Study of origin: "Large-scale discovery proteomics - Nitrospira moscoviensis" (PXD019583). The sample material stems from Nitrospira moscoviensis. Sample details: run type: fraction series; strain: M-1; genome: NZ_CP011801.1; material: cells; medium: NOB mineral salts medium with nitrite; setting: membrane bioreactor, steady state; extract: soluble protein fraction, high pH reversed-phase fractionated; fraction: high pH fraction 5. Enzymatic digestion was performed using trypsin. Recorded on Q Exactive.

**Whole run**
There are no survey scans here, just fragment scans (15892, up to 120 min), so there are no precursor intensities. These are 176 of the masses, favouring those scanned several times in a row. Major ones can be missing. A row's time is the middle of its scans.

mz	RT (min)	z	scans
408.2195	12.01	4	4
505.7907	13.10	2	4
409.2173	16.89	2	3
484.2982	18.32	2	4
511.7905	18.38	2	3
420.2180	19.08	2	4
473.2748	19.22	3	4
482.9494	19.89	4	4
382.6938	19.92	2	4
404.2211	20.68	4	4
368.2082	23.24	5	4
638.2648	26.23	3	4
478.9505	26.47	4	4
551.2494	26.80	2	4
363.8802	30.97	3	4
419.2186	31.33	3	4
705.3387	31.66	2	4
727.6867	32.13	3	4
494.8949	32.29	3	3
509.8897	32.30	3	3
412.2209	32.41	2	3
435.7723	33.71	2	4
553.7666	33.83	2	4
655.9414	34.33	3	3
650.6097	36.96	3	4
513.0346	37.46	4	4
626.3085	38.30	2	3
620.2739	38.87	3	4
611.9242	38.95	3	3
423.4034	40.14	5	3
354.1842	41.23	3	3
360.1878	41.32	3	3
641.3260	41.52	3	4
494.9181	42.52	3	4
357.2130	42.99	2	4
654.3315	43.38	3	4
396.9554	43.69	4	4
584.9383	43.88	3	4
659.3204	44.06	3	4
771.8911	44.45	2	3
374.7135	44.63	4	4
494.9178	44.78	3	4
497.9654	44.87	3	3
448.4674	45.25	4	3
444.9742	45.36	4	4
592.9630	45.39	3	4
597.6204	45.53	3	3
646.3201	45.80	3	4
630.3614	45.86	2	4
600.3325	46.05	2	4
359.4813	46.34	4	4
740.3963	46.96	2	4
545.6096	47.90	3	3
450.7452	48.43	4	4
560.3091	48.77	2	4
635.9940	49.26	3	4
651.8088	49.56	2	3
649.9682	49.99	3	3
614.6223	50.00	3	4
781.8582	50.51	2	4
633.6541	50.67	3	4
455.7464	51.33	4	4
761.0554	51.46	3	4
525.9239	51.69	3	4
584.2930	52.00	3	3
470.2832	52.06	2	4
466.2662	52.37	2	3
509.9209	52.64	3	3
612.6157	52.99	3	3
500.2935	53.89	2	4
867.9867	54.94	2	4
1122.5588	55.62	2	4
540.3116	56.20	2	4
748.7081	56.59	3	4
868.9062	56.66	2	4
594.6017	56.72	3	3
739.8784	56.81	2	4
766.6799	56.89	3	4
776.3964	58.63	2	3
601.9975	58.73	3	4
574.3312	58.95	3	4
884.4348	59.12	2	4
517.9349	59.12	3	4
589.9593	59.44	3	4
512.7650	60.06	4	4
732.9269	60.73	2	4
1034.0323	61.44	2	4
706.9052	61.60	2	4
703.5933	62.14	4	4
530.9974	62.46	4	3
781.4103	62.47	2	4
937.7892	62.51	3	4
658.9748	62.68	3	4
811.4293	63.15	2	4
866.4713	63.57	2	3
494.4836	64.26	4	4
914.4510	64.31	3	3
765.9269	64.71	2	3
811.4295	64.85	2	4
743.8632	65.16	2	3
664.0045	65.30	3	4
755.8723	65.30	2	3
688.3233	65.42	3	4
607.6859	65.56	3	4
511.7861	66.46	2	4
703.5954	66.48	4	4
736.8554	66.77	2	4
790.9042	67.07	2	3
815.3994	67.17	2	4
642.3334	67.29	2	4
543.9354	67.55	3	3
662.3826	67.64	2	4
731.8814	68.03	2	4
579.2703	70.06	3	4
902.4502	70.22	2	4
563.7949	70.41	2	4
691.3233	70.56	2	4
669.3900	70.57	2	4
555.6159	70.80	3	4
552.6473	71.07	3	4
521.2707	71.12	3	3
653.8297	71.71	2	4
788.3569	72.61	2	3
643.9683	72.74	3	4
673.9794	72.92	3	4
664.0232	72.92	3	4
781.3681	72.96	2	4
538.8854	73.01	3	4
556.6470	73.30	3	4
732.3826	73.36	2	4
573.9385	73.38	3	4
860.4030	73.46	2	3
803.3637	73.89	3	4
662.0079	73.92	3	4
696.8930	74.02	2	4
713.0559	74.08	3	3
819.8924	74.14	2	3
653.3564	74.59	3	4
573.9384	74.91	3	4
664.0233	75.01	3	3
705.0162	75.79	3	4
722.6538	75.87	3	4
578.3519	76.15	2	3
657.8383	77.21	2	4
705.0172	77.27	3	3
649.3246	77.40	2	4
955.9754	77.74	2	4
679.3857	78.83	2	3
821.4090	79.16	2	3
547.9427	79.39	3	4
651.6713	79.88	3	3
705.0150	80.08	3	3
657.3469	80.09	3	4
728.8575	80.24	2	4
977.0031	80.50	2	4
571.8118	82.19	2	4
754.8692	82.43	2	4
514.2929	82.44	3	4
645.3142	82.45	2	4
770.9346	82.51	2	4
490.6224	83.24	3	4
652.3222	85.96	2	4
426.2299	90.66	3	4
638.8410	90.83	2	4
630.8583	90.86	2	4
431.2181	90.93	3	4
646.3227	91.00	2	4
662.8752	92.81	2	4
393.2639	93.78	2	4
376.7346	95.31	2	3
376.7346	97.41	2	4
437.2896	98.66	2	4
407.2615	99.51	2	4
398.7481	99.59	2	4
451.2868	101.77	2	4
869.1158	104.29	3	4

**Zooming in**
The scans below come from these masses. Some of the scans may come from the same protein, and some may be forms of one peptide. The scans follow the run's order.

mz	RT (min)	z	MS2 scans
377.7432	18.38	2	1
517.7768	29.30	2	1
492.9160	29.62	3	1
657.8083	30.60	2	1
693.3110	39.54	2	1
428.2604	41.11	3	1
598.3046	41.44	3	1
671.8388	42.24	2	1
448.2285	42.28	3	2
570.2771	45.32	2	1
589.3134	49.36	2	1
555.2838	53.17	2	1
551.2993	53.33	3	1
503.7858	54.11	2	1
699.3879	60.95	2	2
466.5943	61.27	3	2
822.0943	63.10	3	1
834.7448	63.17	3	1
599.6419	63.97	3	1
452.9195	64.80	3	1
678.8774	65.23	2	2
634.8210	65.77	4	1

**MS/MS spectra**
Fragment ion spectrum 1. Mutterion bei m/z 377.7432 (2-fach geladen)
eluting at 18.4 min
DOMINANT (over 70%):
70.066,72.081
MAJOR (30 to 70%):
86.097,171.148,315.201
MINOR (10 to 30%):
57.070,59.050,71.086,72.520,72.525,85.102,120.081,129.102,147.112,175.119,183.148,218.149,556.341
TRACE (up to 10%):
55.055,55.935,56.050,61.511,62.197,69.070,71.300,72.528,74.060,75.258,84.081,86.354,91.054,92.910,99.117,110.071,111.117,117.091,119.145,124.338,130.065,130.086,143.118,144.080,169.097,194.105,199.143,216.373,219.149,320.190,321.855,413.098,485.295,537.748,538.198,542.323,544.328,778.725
Interpreted peaks: 147.112: y1 +K; 218.149: y2 +A; 315.201: y3 +P; 556.341: y6 +AGI; 199.143: b2 +VV; 129.102: y1-H2O; 130.086: y1-NH3; 171.148: a2; 169.097: int PA; 70.066: immonium P; 72.081: immonium V; 84.081: immonium K-NH3; 86.097: immonium L/I
ID: VVAGIPAK, probability 0.95
Source protein: Phosphoribosylformylglycinamidine synthase subunit PurL (purL, A0A0K2G9U4)

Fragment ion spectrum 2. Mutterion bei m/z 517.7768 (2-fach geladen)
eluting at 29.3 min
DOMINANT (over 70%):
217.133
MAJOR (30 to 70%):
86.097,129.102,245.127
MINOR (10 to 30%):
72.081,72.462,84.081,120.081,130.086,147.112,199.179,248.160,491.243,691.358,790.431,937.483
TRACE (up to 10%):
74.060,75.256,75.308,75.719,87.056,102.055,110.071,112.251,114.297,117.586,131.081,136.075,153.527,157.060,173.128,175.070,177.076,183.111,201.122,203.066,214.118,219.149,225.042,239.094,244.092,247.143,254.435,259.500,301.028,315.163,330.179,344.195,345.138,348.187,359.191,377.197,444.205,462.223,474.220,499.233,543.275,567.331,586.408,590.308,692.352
Interpreted peaks: 147.112: y1 +K; 248.160: y2 +T; 377.197: y3 +E; 491.243: y4 +N; 590.308: y5 +V; 691.358: y6 +T; 790.431: y7 +V; 937.483: y8 +F; 245.127: b2 +PF; 344.195: b3 +V; 129.102: y1-H2O; 130.086: y1-NH3; 359.191: y3-H2O; 474.220: y4-NH3; 217.133: a2; 173.128: int VT-CO; 183.111: int VT-H2O; 201.122: int VT; 214.118: int VN; 219.149: int FV-CO; 244.092: int NE; 247.143: int FV; 315.163: int TVN; 330.179: int FVT-H2O; 345.138: int NET; 348.187: int FVT; 444.205: int TVNE; 72.081: immonium V; 74.060: immonium T; 84.081: immonium K-NH3; 87.056: immonium N; 102.055: immonium E; 120.081: immonium F
ID: PFVTVNETK, probability 0.99
Source protein: Putative Proline iminopeptidase (NITMOv2_3217, A0A0K2GFI6)

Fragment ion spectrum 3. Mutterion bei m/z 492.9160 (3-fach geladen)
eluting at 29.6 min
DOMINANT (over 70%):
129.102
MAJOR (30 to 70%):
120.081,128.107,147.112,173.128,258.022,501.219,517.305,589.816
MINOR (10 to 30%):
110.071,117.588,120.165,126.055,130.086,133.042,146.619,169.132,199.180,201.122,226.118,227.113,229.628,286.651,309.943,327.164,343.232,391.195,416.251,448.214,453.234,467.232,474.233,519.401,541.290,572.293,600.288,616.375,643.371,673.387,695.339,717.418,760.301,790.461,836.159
Interpreted peaks: 517.305: y4; 616.375: y5 +V; 717.418: y6 +T; 501.219: b4; 600.288: b5 +V; 227.113: b2-NH3; 572.293: a5; 133.042: immonium C(cam)
ID: SRPC[+57.0215]VC[+57.0215]TVTQIR, probability 0.90
Source protein: AAA+ ATPase domain-containing protein (NITMOv2_2237, A0A0K2GCH9)

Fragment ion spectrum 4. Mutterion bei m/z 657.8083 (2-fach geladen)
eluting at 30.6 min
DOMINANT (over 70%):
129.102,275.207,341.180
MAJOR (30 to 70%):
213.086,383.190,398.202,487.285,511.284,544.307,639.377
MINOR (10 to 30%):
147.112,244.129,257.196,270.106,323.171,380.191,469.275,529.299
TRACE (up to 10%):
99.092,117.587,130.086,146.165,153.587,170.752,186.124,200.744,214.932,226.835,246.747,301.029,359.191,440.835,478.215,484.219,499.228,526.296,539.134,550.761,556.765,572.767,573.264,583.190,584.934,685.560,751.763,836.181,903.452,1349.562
Interpreted peaks: none
ID: unknown

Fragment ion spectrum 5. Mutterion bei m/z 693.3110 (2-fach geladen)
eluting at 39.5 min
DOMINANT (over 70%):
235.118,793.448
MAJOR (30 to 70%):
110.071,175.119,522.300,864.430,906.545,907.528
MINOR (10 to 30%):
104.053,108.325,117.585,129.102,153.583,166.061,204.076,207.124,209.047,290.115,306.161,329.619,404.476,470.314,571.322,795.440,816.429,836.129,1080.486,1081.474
Interpreted peaks: 175.119: y1 +R; 306.161: y2 +M; 864.430: y8; 1080.486: b11; 104.053: immonium M
ID: TGM[+15.9949]SEGGPTFVMR, probability 0.90
Source protein: Hemerythrin-like domain-containing protein (NITMOv2_3944, A0A0K2GHI6)

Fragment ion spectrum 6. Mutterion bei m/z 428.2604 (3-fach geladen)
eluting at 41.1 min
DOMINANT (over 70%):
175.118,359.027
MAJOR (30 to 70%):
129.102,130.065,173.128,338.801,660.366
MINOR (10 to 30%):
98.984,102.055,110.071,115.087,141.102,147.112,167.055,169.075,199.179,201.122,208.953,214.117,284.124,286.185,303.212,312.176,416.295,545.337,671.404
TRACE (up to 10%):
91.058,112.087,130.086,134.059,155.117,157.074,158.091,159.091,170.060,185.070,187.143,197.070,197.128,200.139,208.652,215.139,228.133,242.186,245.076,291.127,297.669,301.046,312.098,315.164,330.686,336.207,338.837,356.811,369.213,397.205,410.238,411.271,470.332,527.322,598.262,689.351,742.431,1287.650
Interpreted peaks: 147.112: y1 +K; 671.404: y6; 336.207: y6 2+; 742.431: y7 +A; 215.139: b2 +IT; 129.102: y1-H2O; 130.086: y1-NH3; 197.128: b2-H2O; 410.238: b4-H2O; 187.143: a2
ID: ITVNLAPADIKK, probability 0.90
Source protein: AAA+ ATPase domain-containing protein (NITMOv2_2237, A0A0K2GCH9)

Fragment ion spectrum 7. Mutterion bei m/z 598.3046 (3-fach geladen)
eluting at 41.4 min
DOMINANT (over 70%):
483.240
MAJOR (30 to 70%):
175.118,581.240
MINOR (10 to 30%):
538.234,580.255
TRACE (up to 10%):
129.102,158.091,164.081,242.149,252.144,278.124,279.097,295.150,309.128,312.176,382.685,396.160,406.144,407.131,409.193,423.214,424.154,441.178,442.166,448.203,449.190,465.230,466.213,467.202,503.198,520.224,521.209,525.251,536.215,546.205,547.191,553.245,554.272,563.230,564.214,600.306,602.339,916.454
Interpreted peaks: 175.118: y1 +R; 602.339: y4 +IWQ; 423.214: y6 2+ +QD; 916.454: y7 +A; 382.685: b8 2+; 158.091: y1-NH3
ID: KPGATGDHLAQDIWQR, probability 0.90
Source protein: 6-carboxy-5,6,7,8-tetrahydropterin synthase (NITMOv2_4338, A0A0K2GIL9)

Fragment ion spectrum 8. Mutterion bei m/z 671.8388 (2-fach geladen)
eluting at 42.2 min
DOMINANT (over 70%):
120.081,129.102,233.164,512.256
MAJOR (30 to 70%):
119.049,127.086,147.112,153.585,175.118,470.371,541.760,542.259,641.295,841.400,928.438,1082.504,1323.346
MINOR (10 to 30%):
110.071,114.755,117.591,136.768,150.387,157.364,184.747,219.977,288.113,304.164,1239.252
Interpreted peaks: 175.118: y1 +R; 304.164: y2 +E; 512.256: y4 +HA; 641.295: y5 +E; 841.400: y7 +SL; 928.438: y8 +S; 1082.504: y10 +GP; 541.760: y10 2+; 233.164: a2; 110.071: immonium H; 120.081: immonium F; 542.259: y10 2+ M+1
ID: LFGPSSLEHAER, probability 0.99
Source protein: Putative Proline iminopeptidase (NITMOv2_3217, A0A0K2GFI6)

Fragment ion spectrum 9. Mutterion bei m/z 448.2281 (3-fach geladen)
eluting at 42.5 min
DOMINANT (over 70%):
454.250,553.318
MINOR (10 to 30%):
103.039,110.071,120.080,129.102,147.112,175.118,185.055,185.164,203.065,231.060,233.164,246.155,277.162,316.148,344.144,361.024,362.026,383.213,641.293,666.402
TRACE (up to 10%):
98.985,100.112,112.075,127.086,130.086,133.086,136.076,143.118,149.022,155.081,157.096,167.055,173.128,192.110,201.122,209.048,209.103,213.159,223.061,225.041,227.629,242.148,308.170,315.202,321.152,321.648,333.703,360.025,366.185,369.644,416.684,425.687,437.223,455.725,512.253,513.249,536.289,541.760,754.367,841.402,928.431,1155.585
The same neutral mass as scan 8, in a different charge state and at about the same time. The peaks in common include scan 8's y1, y4, y5, y7, y8 and y10 2+.
Interpreted peaks: 175.118: y1 +R; 512.253: y4 +HAE; 641.293: y5 +E; 321.152: y5 2+; 754.367: y6 +L; 841.402: y7 +S; 928.431: y8 +S; 513.249: y9 2+ +P; 541.760: y10 2+ +G; 455.725: y8-H2O 2+; 233.164: a2; 110.071: immonium H; 120.080: immonium F
ID: LFGPSSLEHAER, probability 0.99
Source protein: Putative Proline iminopeptidase (NITMOv2_3217, A0A0K2GFI6)

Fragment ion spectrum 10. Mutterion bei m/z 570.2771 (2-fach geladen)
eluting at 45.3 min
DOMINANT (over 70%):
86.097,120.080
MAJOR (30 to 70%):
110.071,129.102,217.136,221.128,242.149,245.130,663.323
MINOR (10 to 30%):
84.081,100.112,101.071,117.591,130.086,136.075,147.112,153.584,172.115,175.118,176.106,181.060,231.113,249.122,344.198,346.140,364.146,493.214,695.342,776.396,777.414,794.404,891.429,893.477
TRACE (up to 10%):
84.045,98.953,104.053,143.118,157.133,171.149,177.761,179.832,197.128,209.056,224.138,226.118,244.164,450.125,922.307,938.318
Interpreted peaks: 175.118: y1 +R; 493.214: y4 +AC[+57.0215]S; 663.323: y6 +GL; 776.396: y7 +L; 891.429: y8 +D; 249.122: b2 +FT; 364.146: b3 +D; 231.113: b2-H2O; 346.140: b3-H2O; 221.128: a2; 242.149: int GLA; 86.097: immonium L/I; 120.080: immonium F
ID: FTDLGLAC[+57.0215]SR, probability 0.99
Source protein: Ribosomal protein L11 methyltransferase (prmA, A0A0K2G996)

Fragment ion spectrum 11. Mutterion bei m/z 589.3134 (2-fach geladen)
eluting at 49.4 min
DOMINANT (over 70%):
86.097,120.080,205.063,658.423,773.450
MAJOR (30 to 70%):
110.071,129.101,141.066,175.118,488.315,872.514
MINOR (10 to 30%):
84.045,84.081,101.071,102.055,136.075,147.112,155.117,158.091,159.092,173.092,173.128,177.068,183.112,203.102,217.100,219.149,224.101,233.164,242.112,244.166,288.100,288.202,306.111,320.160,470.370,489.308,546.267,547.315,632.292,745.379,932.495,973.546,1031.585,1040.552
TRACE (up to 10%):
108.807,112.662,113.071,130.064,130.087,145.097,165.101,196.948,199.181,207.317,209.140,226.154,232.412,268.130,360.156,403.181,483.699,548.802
Interpreted peaks: 175.118: y1 +R; 288.202: y2 +L; 488.315: y4 +TV; 658.423: y6 +GL; 773.450: y7 +D; 872.514: y8 +V; 205.063: b2 +M[+15.9949]G; 306.111: b3 +T; 158.091: y1-NH3; 141.066: b2-CH4SO; 242.112: b3-CH4SO; 288.100: b3-H2O; 177.068: a2; 86.097: immonium L/I
ID: M[+15.9949]GTVDGLTVLR, probability 0.99
Source protein: Acetoacetate metabolism regulatory protein AtoC (atoC, A0A0K2G9H9)

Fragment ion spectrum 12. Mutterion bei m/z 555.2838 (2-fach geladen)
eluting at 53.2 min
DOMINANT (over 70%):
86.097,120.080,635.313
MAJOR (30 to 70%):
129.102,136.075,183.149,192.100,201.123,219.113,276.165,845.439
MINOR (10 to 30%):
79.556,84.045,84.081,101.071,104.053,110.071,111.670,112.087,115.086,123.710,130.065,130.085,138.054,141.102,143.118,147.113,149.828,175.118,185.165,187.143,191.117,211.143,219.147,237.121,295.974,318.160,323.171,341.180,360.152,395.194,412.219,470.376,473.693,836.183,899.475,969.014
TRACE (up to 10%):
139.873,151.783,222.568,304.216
Interpreted peaks: none
ID: no confident match

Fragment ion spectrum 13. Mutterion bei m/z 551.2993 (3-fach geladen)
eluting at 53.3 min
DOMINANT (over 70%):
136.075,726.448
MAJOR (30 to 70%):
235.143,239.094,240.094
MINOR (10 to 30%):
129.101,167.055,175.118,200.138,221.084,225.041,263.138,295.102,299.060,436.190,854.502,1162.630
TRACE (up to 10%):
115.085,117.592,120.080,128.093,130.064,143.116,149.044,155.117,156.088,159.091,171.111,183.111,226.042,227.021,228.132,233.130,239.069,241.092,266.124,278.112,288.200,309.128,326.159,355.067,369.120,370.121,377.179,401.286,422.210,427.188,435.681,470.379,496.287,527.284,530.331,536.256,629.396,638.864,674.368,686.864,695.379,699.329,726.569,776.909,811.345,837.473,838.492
Interpreted peaks: 175.118: y1 +R; 288.200: y2 +L; 401.286: y3 +L; 530.331: y4 +E; 629.396: y5 +V; 726.448: y6 +P; 854.502: y7 +Q; 496.287: y8 2+ +H; 1162.630: y10 +GN; 695.379: y12 2+ +NI; 776.909: y13 2+ +Y; 263.138: b2 +VY; 377.179: b3 +N; 837.473: y7-NH3; 686.864: y12-NH3 2+; 235.143: a2; 143.116: int IG-CO; 171.111: int IG; 200.138: int NI-CO; 228.132: int NI; 266.124: int HQ; 278.112: int YN; 309.128: int GNH; 422.210: int IGNH; 136.075: immonium Y
ID: VYNIGNHQPVELLR, probability 0.99
Source protein: Putative 37.6 kDa protein in cld 5'region (NITMOv2_4523, A0A0K2GJV1)

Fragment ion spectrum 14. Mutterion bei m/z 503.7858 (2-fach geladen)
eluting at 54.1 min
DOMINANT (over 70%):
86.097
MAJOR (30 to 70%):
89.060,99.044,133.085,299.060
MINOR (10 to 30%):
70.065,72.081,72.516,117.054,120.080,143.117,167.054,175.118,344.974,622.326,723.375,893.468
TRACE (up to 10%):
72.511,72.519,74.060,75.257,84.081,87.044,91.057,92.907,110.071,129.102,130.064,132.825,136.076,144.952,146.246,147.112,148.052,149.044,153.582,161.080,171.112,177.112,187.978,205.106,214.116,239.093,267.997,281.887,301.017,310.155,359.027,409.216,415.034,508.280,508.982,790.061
Interpreted peaks: 175.118: y1 +R; 409.216: y3 +SF; 508.280: y4 +V; 622.326: y5 +N; 723.375: y6 +T; 893.468: y8 +GL; 171.112: b2 +LG; 143.117: a2; 72.081: immonium V; 74.060: immonium T; 86.097: immonium L/I; 120.080: immonium F
ID: LGLTNVSFR, probability 0.99
Source protein: Putative Ubiquinone/menaquinone biosynthesis methyltransferase UbiE (NITMOv2_4119, A0A0K2GHU6)

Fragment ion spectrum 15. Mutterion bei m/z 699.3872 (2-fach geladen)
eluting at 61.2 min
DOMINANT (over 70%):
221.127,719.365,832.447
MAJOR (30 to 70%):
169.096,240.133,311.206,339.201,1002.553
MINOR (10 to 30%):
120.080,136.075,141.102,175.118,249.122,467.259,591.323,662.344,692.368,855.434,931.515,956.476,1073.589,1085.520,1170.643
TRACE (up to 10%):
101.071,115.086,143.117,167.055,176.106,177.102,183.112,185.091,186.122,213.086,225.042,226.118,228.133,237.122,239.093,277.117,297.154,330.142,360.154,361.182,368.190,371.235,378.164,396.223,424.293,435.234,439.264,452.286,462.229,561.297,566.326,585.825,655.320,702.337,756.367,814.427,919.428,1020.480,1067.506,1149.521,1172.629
Interpreted peaks: 175.118: y1 +R; 361.182: y3 +GE; 462.229: y4 +T; 561.297: y5 +V; 662.344: y6 +T; 719.365: y7 +G; 832.447: y8 +I; 931.515: y9 +V; 1002.553: y10 +A; 1073.589: y11 +A; 1170.643: y12 +P; 585.825: y12 2+; 228.133: b3 +AGV; 396.223: b5 +PA; 467.259: b6 +A; 566.326: b7 +V; 702.337: y7-NH3; 101.071: a2; 439.264: a6; 240.133: int PAA; 339.201: int VPAA; 452.286: int PAAVI
ID: AGVPAAVIGTVTGER, probability 0.99
Source protein: Phosphoribosylformylglycinamidine synthase subunit PurL (purL, A0A0K2G9U4)
Likely also present: TFETYTGYLM[+15.9949]R, 2+, precursor 699.32. Ions: 249.122: b2; 378.164: b3; 435.234: y3; 655.320: y5; 756.367: y6; 919.428: y7; 1020.480: y8; 1149.521: y9

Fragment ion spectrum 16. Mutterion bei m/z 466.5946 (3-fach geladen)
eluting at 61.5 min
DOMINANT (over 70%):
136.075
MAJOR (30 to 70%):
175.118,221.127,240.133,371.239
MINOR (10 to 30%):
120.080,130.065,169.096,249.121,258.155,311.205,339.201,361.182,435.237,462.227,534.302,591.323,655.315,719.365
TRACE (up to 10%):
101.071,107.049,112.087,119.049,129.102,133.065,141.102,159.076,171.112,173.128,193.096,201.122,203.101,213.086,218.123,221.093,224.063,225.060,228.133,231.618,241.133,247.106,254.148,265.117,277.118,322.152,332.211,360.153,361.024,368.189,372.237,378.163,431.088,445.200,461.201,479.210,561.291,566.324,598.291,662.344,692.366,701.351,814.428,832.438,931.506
Same neutral mass as scan 15, in a different charge state and at about the same time. Shared peaks include scan 15's y1, y3, y4, y5, y6, y7, y8 and y9.
Interpreted peaks: 175.118: y1 +R; 361.182: y3 +GE; 462.227: y4 +T; 231.618: y4 2+; 561.291: y5 +V; 662.344: y6 +T; 719.365: y7 +G; 832.438: y8 +I; 931.506: y9 +V; 228.133: b3 +AGV; 566.324: b7; 445.200: y4-NH3; 701.351: y7-H2O; 814.428: y8-H2O; 101.071: a2; 240.133: int PAA; 254.148: int GVP; 339.201: int VPAA; 112.087: immonium R-NH3
ID: AGVPAAVIGTVTGER, probability 0.99
Source protein: Phosphoribosylformylglycinamidine synthase subunit PurL (purL, A0A0K2G9U4)
Likely also present: TFETYTGYLM[+15.9949]R, 3+, precursor 466.55. Ions: 249.121: b2; 322.152: y2; 378.163: b3; 435.237: y3; 479.210: b4; 655.315: y5

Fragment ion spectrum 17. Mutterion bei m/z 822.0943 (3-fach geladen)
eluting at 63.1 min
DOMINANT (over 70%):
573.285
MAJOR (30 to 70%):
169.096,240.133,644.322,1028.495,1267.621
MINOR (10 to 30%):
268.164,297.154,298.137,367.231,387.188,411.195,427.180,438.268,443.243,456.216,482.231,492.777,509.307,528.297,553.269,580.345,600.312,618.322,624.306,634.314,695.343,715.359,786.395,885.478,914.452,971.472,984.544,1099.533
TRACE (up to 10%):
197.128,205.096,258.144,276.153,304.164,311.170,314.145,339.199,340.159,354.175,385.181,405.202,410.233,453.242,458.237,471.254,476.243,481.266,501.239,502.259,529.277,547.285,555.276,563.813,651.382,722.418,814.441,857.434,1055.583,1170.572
Interpreted peaks: 276.153: y2 +EK; 573.285: y5 +PAE; 644.322: y6 +A; 715.359: y7 +A; 786.395: y8 +A; 857.434: y9 +A; 914.452: y10 +G; 971.472: y11 +G; 1028.495: y12 +G; 1099.533: y13 +A; 1170.572: y14 +A; 1267.621: y15 +P; 634.314: y15 2+; 205.096: b2 +FG; 304.164: b3 +V; 476.243: b5 +TA; 547.285: b6 +A; 618.322: b7 +A; 814.441: b9 +PV; 885.478: b10 +A; 984.544: b11 +V; 1055.583: b12 +A; 258.144: y2-H2O; 387.188: y3-H2O; 555.276: y5-H2O; 458.237: b5-H2O; 529.277: b6-H2O; 600.312: b7-H2O; 169.096: int AP; 197.128: int PV; 240.133: int AAP; 268.164: int APV; 297.154: int PAAG; 298.137: int PAE; 311.170: int AAAP; 339.199: int AAPV; 354.175: int PAAGG; 367.231: int PVAV; 411.195: int PAAGGG; 427.180: int PAEE; 438.268: int PVAVA; 509.307: int PVAVAA
ID: FGVTAAAPVAVAAAPAAGGGAAAAPAEEK, probability 0.99
Source protein: Multifunctional fusion protein (rplJL, A0A0K2G9H7)

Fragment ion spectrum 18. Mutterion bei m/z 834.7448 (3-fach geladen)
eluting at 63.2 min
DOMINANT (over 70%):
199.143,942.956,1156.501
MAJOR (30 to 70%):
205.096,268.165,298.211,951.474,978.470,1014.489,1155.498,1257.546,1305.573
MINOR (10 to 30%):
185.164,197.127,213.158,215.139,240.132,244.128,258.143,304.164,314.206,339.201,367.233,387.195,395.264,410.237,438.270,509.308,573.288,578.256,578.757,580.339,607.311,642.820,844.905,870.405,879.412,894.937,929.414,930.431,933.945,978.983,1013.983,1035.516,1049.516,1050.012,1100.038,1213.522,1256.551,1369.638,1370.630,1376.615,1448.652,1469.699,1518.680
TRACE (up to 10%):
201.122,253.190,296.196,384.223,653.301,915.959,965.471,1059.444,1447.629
Interpreted peaks: 1305.573: y15; 653.301: y15 2+; 1376.615: y16 +A; 1447.629: y17 +A; 1518.680: y18 +A; 844.905: y20 2+ +AV; 942.956: y22 2+ +PV; 978.470: y23 2+ +A; 1013.983: y24 2+ +A; 1049.516: y25 2+ +A; 1100.038: y26 2+ +T; 205.096: b2 +FG; 304.164: b3 +V; 258.143: y2-H2O; 933.945: y22-H2O 2+; 240.132: int AAP; 244.128: int TAA; 268.165: int APV; 339.201: int AAPV; 367.233: int PVAV; 438.270: int PVAVA; 509.308: int PVAVAA; 1014.489: y24 2+ M+1; 1050.012: y25 2+ M+1
ID: FGVTAAAPVAVAAAPAAGGGAAAAPAEEK and a calcium ion in place of two protons (+37.947 Da), position not fixed by the fragments, probability 0.40
Source protein: Multifunctional fusion protein (rplJL, A0A0K2G9H7), if the peptide is right

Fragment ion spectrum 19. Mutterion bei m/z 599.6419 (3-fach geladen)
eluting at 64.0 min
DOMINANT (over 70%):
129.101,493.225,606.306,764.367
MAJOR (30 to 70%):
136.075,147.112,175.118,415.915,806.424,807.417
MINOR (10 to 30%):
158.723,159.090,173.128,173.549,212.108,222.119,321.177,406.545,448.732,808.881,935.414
Interpreted peaks: 147.112: y1 +K; 321.177: y3 +SS; 493.225: y5 +GD; 606.306: y6 +L; 806.424: y8 +SL; 764.367: b6; 129.101: y1-H2O; 136.075: immonium Y
ID: YFRPAEVQSLLGDSSK, probability 0.90
Source protein: GDP-mannose 4,6-dehydratase (gmd, A0A0K2GG40)

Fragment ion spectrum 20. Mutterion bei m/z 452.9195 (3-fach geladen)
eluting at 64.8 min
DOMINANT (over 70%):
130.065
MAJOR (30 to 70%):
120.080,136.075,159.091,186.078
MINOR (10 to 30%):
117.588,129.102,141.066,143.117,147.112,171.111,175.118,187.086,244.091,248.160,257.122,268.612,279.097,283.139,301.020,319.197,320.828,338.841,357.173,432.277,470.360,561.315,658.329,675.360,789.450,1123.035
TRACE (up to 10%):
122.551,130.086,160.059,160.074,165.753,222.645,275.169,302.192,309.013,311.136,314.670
Interpreted peaks: 147.112: y1 +K; 248.160: y2 +T; 319.197: y3 +A; 432.277: y4 +L; 561.315: y5 +E; 675.360: y6 +N; 257.122: b3 +ANA; 129.102: y1-H2O; 130.086: y1-NH3; 658.329: y6-NH3; 311.136: b4-NH3
ID: ANAAVAALNELATK, probability 0.99
Source protein: Putative ABC transporter, periplasmic substrate-binding protein, MCE domain-containing (NITMOv2_1751, A0A0K2GB24)

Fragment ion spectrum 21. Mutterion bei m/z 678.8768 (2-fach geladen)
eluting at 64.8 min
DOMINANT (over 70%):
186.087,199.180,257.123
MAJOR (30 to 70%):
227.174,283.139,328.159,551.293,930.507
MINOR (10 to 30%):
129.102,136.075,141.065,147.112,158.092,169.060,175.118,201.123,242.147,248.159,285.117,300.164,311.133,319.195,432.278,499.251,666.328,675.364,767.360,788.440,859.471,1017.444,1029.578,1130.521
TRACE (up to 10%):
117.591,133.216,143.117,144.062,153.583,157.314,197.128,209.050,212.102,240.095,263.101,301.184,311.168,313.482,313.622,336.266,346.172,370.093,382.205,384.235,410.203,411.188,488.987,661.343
The same neutral mass as scan 20, in a different charge state and at about the same time. Shared peaks include scan 20's b3, y1, y2, y3, y4 and y6.
Interpreted peaks: 147.112: y1 +K; 248.159: y2 +T; 319.195: y3 +A; 432.278: y4 +L; 675.364: y6 +NE; 788.440: y7 +L; 859.471: y8 +A; 930.507: y9 +A; 1029.578: y10 +V; 186.087: b2 +AN; 257.123: b3 +A; 328.159: b4 +A; 129.102: y1-H2O; 301.184: y3-H2O; 169.060: b2-NH3; 240.095: b3-NH3; 311.133: b4-NH3; 410.203: b5-NH3; 551.293: b7-H2O; 158.092: a2; 300.164: a4; 242.147: int AAV
ID: ANAAVAALNELATK, probability 0.99
Source protein: Putative ABC transporter, periplasmic substrate-binding protein, MCE domain-containing (NITMOv2_1751, A0A0K2GB24)

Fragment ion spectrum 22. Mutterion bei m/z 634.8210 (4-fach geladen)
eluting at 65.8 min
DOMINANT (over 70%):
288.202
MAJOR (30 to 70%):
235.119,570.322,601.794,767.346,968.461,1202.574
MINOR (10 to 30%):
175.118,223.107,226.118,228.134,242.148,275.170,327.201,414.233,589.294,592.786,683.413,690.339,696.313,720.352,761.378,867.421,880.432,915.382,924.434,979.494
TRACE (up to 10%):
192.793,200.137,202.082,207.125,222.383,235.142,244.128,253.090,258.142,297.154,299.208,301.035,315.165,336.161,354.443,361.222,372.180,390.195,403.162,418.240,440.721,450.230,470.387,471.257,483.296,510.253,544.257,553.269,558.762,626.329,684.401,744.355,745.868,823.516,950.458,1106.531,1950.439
Interpreted peaks: 175.118: y1 +R; 288.202: y2 +I; 720.352: y6; 867.421: y7 +F; 968.461: y8 +T; 553.269: y9 2+ +H; 1202.574: y10 +P; 601.794: y10 2+; 244.128: b2 +DK; 315.165: b3 +A; 414.233: b4 +V; 471.257: b5 +G; 570.322: b6 +V; 683.413: b7 +I; 950.458: y8-H2O; 544.257: y9-H2O 2+; 592.786: y10-H2O 2+; 226.118: b2-H2O; 297.154: b3-H2O; 200.137: int KA; 202.082: int NS; 207.125: int PH-CO; 228.134: int IN; 235.119: int PH; 299.208: int KAV; 327.201: int VIN
ID: DKAVGVINSYTSVPHTFTSEDIR, probability 0.99
Source protein: ANTAR domain-containing protein (NITMOv2_1249, A0A0K2GAP7)
Likely also present: HGLAMADAIVYATAQDQK, 3+, precursor 634.98. Ions: 275.170: y2; 390.195: y3; 589.294: y5; 690.339: y6; 696.313: b7; 761.378: y7; 767.346: b8; 880.432: b9; 924.434: y8; 979.494: b10

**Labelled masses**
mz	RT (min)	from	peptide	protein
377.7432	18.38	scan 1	VVAGIPAK	purL
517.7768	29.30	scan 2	PFVTVNETK	Putative Proline iminopeptidase (A0A0K2GFI6)
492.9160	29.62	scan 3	SRPC[+57.0215]VC[+57.0215]TVTQIR	AAA+ ATPase domain-containing protein (A0A0K2GCH9)
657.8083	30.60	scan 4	unassigned	-
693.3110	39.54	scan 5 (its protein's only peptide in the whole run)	TGM[+15.9949]SEGGPTFVMR	Hemerythrin-like domain-containing protein (A0A0K2GHI6) (rests on one peptide)
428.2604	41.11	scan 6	ITVNLAPADIKK	AAA+ ATPase domain-containing protein (A0A0K2GCH9)
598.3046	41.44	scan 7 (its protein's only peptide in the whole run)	KPGATGDHLAQDIWQR	6-carboxy-5,6,7,8-tetrahydropterin synthase (A0A0K2GIL9) (rests on one peptide)
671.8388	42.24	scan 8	LFGPSSLEHAER	Putative Proline iminopeptidase (A0A0K2GFI6)
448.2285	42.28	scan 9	LFGPSSLEHAER	Putative Proline iminopeptidase (A0A0K2GFI6)
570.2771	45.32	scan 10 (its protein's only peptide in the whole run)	FTDLGLAC[+57.0215]SR	prmA (rests on one peptide)
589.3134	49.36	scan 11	M[+15.9949]GTVDGLTVLR	atoC
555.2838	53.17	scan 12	unassigned	-
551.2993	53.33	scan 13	VYNIGNHQPVELLR	Putative 37.6 kDa protein in cld 5'region (A0A0K2GJV1)
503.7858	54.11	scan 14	LGLTNVSFR	Putative Ubiquinone/menaquinone biosynthesis methyltransferase UbiE (A0A0K2GHU6)
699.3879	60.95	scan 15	AGVPAAVIGTVTGER	purL
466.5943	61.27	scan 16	AGVPAAVIGTVTGER	purL
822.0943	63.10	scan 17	FGVTAAAPVAVAAAPAAGGGAAAAPAEEK	rplJL
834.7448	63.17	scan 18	FGVTAAAPVAVAAAPAAGGGAAAAPAEEK, carrying a calcium ion in place of two protons (+37.947 Da) at an undetermined site (only a guess)	rplJL, if the peptide is right
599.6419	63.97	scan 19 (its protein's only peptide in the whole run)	YFRPAEVQSLLGDSSK	gmd (rests on one peptide)
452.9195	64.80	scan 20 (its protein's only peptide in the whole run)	ANAAVAALNELATK	Putative ABC transporter, periplasmic substrate-binding protein, MCE domain-containing (A0A0K2GB24) (rests on one peptide)
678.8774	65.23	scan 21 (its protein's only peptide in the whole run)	ANAAVAALNELATK	Putative ABC transporter, periplasmic substrate-binding protein, MCE domain-containing (A0A0K2GB24) (rests on one peptide)
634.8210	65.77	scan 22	DKAVGVINSYTSVPHTFTSEDIR	ANTAR domain-containing protein (A0A0K2GAP7)

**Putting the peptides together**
- Scans 1, 15 and 16: 2 peptides of Phosphoribosylformylglycinamidine synthase subunit PurL (purL, A0A0K2G9U4). These scans cover residues 355-362 and 693-707 of its 743 residues.
- Scans 2, 8 and 9: 2 peptides of Putative Proline iminopeptidase (NITMOv2_3217, A0A0K2GFI6). These scans cover residues 2-10 and 125-136 of its 278 residues.
- Scans 3 and 6: 2 peptides of AAA+ ATPase domain-containing protein (NITMOv2_2237, A0A0K2GCH9). These scans cover residues 64-75 and 359-370 of its 509 residues.